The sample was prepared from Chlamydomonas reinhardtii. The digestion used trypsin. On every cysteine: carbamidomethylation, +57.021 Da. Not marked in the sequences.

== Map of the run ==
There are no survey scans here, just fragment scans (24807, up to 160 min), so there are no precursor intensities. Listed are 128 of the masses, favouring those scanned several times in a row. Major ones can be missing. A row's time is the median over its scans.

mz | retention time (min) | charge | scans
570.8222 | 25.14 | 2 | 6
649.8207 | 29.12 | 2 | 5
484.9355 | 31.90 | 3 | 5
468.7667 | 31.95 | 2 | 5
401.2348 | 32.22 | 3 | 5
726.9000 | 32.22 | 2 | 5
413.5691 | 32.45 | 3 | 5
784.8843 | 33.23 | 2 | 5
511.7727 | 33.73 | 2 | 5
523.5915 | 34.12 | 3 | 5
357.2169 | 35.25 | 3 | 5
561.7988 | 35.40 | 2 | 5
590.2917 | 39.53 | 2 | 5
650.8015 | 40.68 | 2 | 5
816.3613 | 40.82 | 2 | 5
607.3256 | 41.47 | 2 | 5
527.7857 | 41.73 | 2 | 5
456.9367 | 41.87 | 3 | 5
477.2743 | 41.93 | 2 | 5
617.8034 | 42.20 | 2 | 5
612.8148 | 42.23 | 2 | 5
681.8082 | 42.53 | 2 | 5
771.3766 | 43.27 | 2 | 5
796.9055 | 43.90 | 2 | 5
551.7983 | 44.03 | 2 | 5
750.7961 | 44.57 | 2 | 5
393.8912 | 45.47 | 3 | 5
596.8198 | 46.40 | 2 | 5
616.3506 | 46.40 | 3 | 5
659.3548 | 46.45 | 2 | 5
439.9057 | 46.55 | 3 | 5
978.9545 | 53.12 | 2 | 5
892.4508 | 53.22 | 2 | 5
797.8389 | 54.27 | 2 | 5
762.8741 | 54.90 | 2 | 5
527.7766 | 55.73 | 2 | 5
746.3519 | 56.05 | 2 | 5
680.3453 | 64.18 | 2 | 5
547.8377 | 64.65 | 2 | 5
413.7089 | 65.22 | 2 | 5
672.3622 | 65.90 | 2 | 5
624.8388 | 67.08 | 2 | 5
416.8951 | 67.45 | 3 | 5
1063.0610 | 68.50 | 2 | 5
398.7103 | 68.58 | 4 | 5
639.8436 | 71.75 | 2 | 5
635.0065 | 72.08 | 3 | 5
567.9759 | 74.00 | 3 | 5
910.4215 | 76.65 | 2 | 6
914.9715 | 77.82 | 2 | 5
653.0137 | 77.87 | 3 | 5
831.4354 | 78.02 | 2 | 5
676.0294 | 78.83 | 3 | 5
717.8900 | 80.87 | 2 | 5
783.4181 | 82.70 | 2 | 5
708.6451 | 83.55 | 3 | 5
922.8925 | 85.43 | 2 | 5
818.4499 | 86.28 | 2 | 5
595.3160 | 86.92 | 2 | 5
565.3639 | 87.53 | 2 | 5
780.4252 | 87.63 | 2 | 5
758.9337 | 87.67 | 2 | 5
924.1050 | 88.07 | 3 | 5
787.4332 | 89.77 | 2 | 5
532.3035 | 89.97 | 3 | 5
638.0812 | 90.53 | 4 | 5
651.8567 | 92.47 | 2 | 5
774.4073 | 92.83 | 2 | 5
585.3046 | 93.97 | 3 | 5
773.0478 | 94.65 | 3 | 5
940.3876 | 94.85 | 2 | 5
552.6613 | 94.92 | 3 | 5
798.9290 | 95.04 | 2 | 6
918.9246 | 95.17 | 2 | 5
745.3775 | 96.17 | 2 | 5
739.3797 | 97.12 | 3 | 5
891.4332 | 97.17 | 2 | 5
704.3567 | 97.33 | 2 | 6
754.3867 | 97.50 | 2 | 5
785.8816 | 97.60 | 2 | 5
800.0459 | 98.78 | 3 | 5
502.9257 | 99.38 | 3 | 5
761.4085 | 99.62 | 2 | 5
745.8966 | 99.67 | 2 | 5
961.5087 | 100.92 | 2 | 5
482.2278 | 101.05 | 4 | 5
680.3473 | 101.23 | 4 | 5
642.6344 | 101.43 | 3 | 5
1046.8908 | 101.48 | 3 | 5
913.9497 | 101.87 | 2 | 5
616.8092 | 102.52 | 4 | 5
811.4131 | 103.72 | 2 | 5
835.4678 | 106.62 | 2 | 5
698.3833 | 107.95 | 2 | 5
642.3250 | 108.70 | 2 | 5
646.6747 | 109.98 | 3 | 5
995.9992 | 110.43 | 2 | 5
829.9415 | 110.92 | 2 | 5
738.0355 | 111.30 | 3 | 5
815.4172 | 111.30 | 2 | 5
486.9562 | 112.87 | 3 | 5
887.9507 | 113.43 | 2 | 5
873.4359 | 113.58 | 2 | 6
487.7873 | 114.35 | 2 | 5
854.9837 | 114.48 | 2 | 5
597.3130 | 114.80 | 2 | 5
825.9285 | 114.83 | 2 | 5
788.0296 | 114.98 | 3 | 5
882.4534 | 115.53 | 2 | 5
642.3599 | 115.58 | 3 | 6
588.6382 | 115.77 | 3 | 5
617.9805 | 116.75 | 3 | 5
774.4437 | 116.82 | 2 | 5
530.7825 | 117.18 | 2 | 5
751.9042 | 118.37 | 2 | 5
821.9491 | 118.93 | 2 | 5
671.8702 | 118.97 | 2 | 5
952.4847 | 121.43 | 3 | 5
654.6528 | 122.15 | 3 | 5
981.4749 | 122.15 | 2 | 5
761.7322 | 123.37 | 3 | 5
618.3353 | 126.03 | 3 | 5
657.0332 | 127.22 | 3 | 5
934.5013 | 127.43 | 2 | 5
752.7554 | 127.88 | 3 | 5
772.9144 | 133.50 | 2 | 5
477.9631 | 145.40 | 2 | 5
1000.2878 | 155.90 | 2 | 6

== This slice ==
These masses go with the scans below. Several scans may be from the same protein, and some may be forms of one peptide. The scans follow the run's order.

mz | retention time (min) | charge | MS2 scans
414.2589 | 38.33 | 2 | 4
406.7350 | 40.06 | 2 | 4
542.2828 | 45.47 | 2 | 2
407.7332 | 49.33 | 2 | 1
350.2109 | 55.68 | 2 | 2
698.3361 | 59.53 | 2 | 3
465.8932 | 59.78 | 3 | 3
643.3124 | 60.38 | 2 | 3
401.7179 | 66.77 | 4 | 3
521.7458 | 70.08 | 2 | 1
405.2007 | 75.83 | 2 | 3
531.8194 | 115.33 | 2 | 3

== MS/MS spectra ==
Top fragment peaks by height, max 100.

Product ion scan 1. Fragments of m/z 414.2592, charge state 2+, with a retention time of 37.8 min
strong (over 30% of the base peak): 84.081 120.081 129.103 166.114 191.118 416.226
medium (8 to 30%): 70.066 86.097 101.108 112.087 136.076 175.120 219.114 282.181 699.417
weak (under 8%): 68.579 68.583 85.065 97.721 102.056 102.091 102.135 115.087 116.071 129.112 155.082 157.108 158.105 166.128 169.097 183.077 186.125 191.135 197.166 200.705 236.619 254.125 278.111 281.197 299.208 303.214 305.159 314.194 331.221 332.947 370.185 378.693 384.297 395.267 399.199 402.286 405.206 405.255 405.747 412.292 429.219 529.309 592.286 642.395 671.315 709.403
Best hit: KGLLPGSR (prob. 99%)
Source protein: Uncharacterized protein (CHLRE_06g303850v5, A0A2K3DR53)
Ions assigned:
- 70.07: immonium P
- 84.08: immonium K-NH3
- 86.10: immonium L/I
- 101.11: a1
- 112.09: immonium R-NH3
- 129.11: immonium R
- 157.11: y1-H2O
- 169.10: b2-NH3
- 175.12: y1
- 186.13: b2
- 281.20: b3-H2O
- 282.18: b3-NH3
- 299.21: b3
- 384.30: a4
- 395.27: b4-NH3
- 399.20: y4-NH3
- 405.26: p-H2O 2+
- 405.75: p-NH3 2+
- 412.29: b4
- 416.23: y4
- 529.31: y5
- 642.40: y6
- 699.42: y7

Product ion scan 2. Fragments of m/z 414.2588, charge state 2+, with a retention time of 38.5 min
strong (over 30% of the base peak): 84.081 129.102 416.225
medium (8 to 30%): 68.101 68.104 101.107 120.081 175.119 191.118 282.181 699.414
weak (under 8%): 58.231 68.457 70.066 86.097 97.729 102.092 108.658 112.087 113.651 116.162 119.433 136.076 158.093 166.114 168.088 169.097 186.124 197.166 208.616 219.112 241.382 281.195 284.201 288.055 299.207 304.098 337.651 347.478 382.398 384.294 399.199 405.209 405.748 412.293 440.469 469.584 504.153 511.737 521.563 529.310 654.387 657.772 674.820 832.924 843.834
The same precursor as scan 1. The peaks in common include that scan's b2, b3, b4, y1, y4, y5 and y7.
Best hit: KGLLPGSR (prob. 99%)
Source protein: Uncharacterized protein (CHLRE_06g303850v5, A0A2K3DR53)
Ions assigned:
- 70.07: immonium P
- 84.08: immonium K-NH3
- 86.10: immonium L/I
- 101.11: a1
- 112.09: immonium R-NH3
- 158.09: y1-NH3
- 169.10: b2-NH3
- 175.12: y1
- 186.12: b2
- 208.62: y4 2+
- 281.20: b3-H2O
- 282.18: b3-NH3
- 299.21: b3
- 384.29: a4
- 399.20: y4-NH3
- 405.75: p-NH3 2+
- 412.29: b4
- 416.23: y4
- 529.31: y5
- 699.41: y7

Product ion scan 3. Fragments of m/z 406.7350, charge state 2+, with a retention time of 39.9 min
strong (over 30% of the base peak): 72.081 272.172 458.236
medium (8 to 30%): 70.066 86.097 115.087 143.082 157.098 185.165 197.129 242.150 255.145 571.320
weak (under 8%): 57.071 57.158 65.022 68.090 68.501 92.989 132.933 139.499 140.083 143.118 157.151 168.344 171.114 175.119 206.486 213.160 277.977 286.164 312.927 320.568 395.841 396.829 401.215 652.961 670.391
Best hit: AAVLGEPR (prob. 99%)
Source protein: Uncharacterized protein (CHLRE_06g303850v5, A0A2K3DR53)
Ions assigned:
- 70.07: immonium P
- 72.08: immonium V
- 86.10: immonium L/I
- 115.09: a2
- 143.08: b2
- 143.12: int. AV-CO
- 171.11: int. AV
- 175.12: y1
- 185.17: int. VL-CO
- 213.16: int. VL
- 242.15: b3
- 255.15: y2-NH3
- 272.17: y2
- 286.16: y5 2+
- 401.22: y3
- 458.24: y4
- 571.32: y5
- 670.39: y6

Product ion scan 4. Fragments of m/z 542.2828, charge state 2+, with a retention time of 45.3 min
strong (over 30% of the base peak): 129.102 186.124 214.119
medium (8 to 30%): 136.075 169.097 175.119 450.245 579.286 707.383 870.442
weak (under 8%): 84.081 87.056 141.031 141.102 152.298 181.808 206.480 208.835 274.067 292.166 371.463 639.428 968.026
Best hit: NVYKEFQR (prob. 99%)
Source protein: Uncharacterized protein (CHLRE_06g303850v5, A0A2K3DR53)
Ions assigned:
- 84.08: immonium K-NH3
- 87.06: a1
- 136.08: immonium Y
- 175.12: y1
- 186.12: a2
- 214.12: b2
- 292.17: int. YK
- 450.25: y3
- 579.29: y4
- 707.38: y5
- 870.44: y6

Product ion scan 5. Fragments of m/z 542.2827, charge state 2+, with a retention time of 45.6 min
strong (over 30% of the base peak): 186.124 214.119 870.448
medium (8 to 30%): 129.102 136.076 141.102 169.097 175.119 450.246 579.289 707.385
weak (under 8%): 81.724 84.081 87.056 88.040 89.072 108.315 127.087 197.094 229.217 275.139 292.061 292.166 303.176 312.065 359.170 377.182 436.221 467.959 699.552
The same precursor as scan 4 and at about the same time. Shared peaks include that scan's b2, y1, y3, y4, y5 and y6.
Best hit: NVYKEFQR (prob. 99%)
Source protein: Uncharacterized protein (CHLRE_06g303850v5, A0A2K3DR53)
Ions assigned:
- 84.08: immonium K-NH3
- 87.06: a1
- 136.08: immonium Y
- 175.12: y1
- 186.12: a2
- 197.09: b2-NH3
- 214.12: b2
- 292.17: int. YK
- 303.18: y2
- 359.17: b3-H2O
- 377.18: b3
- 450.25: y3
- 579.29: y4
- 707.39: y5
- 870.45: y6

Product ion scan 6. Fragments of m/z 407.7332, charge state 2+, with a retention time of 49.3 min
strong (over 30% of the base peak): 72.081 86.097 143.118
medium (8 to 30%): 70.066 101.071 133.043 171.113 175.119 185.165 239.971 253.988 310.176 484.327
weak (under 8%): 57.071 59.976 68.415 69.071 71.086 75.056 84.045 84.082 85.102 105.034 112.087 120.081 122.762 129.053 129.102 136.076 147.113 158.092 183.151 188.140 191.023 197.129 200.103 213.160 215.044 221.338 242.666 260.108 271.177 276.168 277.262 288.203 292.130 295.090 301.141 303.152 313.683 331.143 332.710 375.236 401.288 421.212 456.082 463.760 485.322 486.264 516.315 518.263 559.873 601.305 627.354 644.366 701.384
Best hit: IGCPVIR (prob. 60%)
Source protein: Uncharacterized protein (CHLRE_06g303850v5, A0A2K3DR53), if the peptide is right
Ions assigned:
- 70.07: immonium P
- 72.08: immonium V
- 86.10: immonium L/I
- 112.09: immonium R-NH3
- 133.04: immonium C(cam)
- 143.12: a2
- 158.09: y1-NH3
- 171.11: b2
- 175.12: y1
- 185.17: int. VI-CO
- 197.13: int. PV
- 213.16: int. VI
- 242.67: y4 2+
- 271.18: y2-NH3
- 288.20: y2
- 303.15: a3
- 331.14: b3
- 484.33: y4
- 644.37: y5
- 701.38: y6

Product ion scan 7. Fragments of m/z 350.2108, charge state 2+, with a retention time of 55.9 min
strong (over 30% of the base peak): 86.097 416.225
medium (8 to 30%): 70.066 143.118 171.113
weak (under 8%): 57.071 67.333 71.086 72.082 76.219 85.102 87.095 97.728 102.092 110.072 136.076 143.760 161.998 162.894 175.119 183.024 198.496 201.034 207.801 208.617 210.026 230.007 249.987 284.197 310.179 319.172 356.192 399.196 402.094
Best hit: GLLPGSR (prob. 40%)
Source protein: Uncharacterized protein (CHLRE_06g303850v5, A0A2K3DR53), if the peptide is right
Ions assigned:
- 70.07: immonium P
- 86.10: immonium L/I
- 143.12: a2
- 171.11: b2
- 175.12: y1
- 208.62: y4 2+
- 284.20: b3
- 319.17: y3
- 399.20: y4-NH3
- 416.23: y4

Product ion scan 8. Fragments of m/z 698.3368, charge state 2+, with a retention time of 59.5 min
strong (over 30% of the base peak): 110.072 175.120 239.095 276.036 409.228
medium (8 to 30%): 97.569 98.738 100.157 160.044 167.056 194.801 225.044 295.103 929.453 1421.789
Best hit: TDLHYELDPHR (prob. 90%)
Source protein: Uncharacterized protein (CHLRE_06g303850v5, A0A2K3DR53)
Ions assigned:
- 110.07: immonium H
- 175.12: y1
- 409.23: y3
- 929.45: y7

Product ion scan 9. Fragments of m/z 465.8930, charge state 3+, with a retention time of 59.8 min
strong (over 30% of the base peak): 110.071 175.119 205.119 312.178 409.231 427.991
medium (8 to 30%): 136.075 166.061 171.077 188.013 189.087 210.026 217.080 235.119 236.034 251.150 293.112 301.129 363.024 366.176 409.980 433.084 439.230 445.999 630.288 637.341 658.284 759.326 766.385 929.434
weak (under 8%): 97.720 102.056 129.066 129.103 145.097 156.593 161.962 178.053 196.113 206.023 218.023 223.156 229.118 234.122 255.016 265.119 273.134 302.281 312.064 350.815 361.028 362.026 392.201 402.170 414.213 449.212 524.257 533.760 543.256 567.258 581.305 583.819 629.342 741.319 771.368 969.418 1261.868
Best hit: TDLHYELDPHR (prob. 99%)
Source protein: Uncharacterized protein (CHLRE_06g303850v5, A0A2K3DR53)
Ions assigned:
- 102.06: immonium E
- 110.07: immonium H
- 136.08: immonium Y
- 156.59: y2 2+
- 175.12: y1
- 189.09: a2
- 205.12: y3 2+
- 217.08: b2
- 223.16: int. LH-CO
- 229.12: int. DL
- 235.12: int. PH
- 251.15: int. LH
- 265.12: int. YE-CO
- 273.13: int. HY-CO
- 293.11: int. YE
- 301.13: int. HY
- 312.18: y2
- 366.18: int. DLH
- 392.20: y3-NH3
- 409.23: y3
- 414.21: int. LHY
- 449.21: b4-H2O
- 524.26: y4
- 533.76: y8 2+
- 543.26: int. LHYE
- 630.29: b5
- 637.34: y5
- 741.32: b6-H2O
- 759.33: b6
- 766.39: y6

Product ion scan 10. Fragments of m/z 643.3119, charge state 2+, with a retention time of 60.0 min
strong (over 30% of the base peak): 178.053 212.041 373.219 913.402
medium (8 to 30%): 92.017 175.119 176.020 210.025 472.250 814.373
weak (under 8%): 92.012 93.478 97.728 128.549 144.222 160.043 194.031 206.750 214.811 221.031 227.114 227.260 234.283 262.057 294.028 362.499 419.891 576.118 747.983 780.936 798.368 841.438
Best hit: SRIDYYDPTR (prob. 90%)
Source protein: Uncharacterized protein (CHLRE_06g303850v5, A0A2K3DR53)
Ions assigned:
- 175.12: y1
- 227.11: b2-NH3
- 373.22: y3
- 472.25: b4
- 814.37: y6
- 913.40: b7

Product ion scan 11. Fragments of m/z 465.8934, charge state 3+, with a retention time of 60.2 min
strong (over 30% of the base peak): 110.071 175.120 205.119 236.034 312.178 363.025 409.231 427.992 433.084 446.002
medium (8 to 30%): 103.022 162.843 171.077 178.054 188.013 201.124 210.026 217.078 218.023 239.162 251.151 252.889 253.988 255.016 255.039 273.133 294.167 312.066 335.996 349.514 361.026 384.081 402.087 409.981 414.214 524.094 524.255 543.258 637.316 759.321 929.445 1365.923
The same neutral mass as scan 8, at another charge. Shared peaks include scan 8's y1, y3 and y7.
Best hit: TDLHYELDPHR (prob. 99%)
Source protein: Uncharacterized protein (CHLRE_06g303850v5, A0A2K3DR53)
Ions assigned:
- 110.07: immonium H
- 175.12: y1
- 205.12: y3 2+
- 217.08: b2
- 294.17: y2-H2O
- 312.18: y2
- 409.23: y3
- 414.21: int. LHY
- 524.26: y4
- 543.26: int. LHYE
- 759.32: b6
- 929.45: y7

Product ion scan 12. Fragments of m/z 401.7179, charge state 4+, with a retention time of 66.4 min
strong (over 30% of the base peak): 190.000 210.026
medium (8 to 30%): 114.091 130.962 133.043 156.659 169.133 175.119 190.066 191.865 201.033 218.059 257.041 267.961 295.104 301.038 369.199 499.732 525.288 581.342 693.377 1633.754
Best hit: IGCPVIRDPAGVGHR (prob. 90%)
Source protein: Uncharacterized protein (CHLRE_06g303850v5, A0A2K3DR53)
Ions assigned:
- 133.04: immonium C(cam)
- 175.12: y1
- 369.20: y3
- 525.29: y5
- 693.38: y7

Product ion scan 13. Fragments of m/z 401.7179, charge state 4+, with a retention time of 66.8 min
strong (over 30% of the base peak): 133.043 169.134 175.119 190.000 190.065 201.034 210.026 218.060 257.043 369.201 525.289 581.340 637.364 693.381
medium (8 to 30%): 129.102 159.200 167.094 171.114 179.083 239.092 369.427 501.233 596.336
Same precursor as scan 12 and at about the same time. The peaks in common include that scan's y1, y3, y5 and y7.
Best hit: IGCPVIRDPAGVGHR (prob. 99%)
Source protein: Uncharacterized protein (CHLRE_06g303850v5, A0A2K3DR53)
Ions assigned:
- 133.04: immonium C(cam)
- 171.11: b2
- 175.12: y1
- 369.20: y3
- 525.29: y5
- 581.34: int. PVIRD
- 596.34: y6
- 637.36: y12 2+
- 693.38: y7

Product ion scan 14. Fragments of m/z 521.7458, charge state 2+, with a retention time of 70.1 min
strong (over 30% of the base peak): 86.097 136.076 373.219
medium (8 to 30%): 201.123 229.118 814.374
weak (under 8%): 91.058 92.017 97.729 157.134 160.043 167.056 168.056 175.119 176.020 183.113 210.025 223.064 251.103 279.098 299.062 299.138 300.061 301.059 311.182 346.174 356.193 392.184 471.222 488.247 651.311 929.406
Compared with scan 10, this peptide measures about 243.13 Da lighter. Recurring here: scan 10's y1, y3 and y6. Moved by the same mass: scan 10's b4 to 229.12 (b2 here).
Best hit: IDYYDPTR (prob. 99%)
Source protein: Uncharacterized protein (CHLRE_06g303850v5, A0A2K3DR53)
Ions assigned:
- 86.10: immonium L/I
- 136.08: immonium Y
- 175.12: y1
- 201.12: a2
- 229.12: b2
- 251.10: int. DY-CO
- 279.10: int. DY
- 356.19: y3-NH3
- 373.22: y3
- 392.18: b3
- 471.22: y4-NH3
- 488.25: y4
- 651.31: y5
- 814.37: y6
- 929.41: y7

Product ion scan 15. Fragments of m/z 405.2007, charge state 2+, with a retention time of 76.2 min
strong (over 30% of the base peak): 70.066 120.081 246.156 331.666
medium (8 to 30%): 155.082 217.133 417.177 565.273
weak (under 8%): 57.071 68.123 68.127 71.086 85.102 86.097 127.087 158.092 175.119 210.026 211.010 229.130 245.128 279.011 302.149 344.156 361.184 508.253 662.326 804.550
Best hit: FPGFDAR (prob. 99%)
Source protein: Uncharacterized protein (CHLRE_06g303850v5, A0A2K3DR53)
Ions assigned:
- 70.07: immonium P
- 120.08: immonium F
- 127.09: int. PG-CO
- 155.08: int. PG
- 158.09: y1-NH3
- 175.12: y1
- 217.13: a2
- 229.13: y2-NH3
- 245.13: b2
- 246.16: y2
- 302.15: b3
- 331.67: y6 2+
- 344.16: y3-NH3
- 361.18: y3
- 417.18: int. PGFD
- 508.25: y4
- 565.27: y5
- 662.33: y6

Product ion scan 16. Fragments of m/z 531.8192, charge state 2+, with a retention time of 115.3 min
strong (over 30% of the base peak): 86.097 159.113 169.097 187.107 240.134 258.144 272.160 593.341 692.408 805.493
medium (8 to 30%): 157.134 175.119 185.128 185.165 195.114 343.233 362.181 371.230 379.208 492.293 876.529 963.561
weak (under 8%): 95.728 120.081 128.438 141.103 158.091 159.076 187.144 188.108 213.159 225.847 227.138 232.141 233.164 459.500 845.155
Best hit: VSALVTIFGR (prob. 99%)
Source protein: Uncharacterized protein (CHLRE_06g303850v5, A0A2K3DR53)
Ions assigned:
- 86.10: immonium L/I
- 120.08: immonium F
- 157.13: int. AL-CO
- 158.09: y1-NH3
- 159.08: int. SA
- 159.11: a2
- 169.10: b2-H2O
- 175.12: y1
- 185.13: int. AL
- 185.17: int. LV-CO
- 187.11: b2
- 188.11: b2 isotope
- 213.16: int. LV
- 232.14: y2
- 240.13: b3-H2O
- 258.14: b3
- 272.16: int. SAL
- 343.23: a4
- 362.18: y3-NH3
- 371.23: b4
- 379.21: y3
- 492.29: y4
- 593.34: y5
- 692.41: y6
- 805.49: y7
- 876.53: y8
- 963.56: y9

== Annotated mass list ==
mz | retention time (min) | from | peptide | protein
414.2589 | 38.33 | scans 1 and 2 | KGLLPGSR | Uncharacterized protein (A0A2K3DR53)
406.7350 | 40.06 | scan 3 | AAVLGEPR | Uncharacterized protein (A0A2K3DR53)
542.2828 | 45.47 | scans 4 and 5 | NVYKEFQR | Uncharacterized protein (A0A2K3DR53)
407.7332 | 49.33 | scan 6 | IGCPVIR (uncertain) | Uncharacterized protein (A0A2K3DR53), if the peptide is right
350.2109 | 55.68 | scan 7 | GLLPGSR (only a guess) | Uncharacterized protein (A0A2K3DR53), if the peptide is right
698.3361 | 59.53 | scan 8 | TDLHYELDPHR | Uncharacterized protein (A0A2K3DR53)
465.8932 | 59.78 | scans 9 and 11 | TDLHYELDPHR | Uncharacterized protein (A0A2K3DR53)
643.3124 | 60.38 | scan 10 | SRIDYYDPTR | Uncharacterized protein (A0A2K3DR53)
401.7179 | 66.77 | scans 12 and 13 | IGCPVIRDPAGVGHR | Uncharacterized protein (A0A2K3DR53)
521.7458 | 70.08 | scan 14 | IDYYDPTR | Uncharacterized protein (A0A2K3DR53)
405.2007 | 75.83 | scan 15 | FPGFDAR | Uncharacterized protein (A0A2K3DR53)
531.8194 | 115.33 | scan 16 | VSALVTIFGR | Uncharacterized protein (A0A2K3DR53)

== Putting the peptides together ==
- Scans 1, 2, 3, 4, 5, 8, 9, 10, 11, 12, 13, 14, 15 and 16: 9 peptides of Uncharacterized protein (CHLRE_06g303850v5, A0A2K3DR53). These scans cover residues 48-65, 172-179, 196-210, 242-256, 266-276 and 298-307 of its 455 residues. Scans 6 and 7 may belong here too.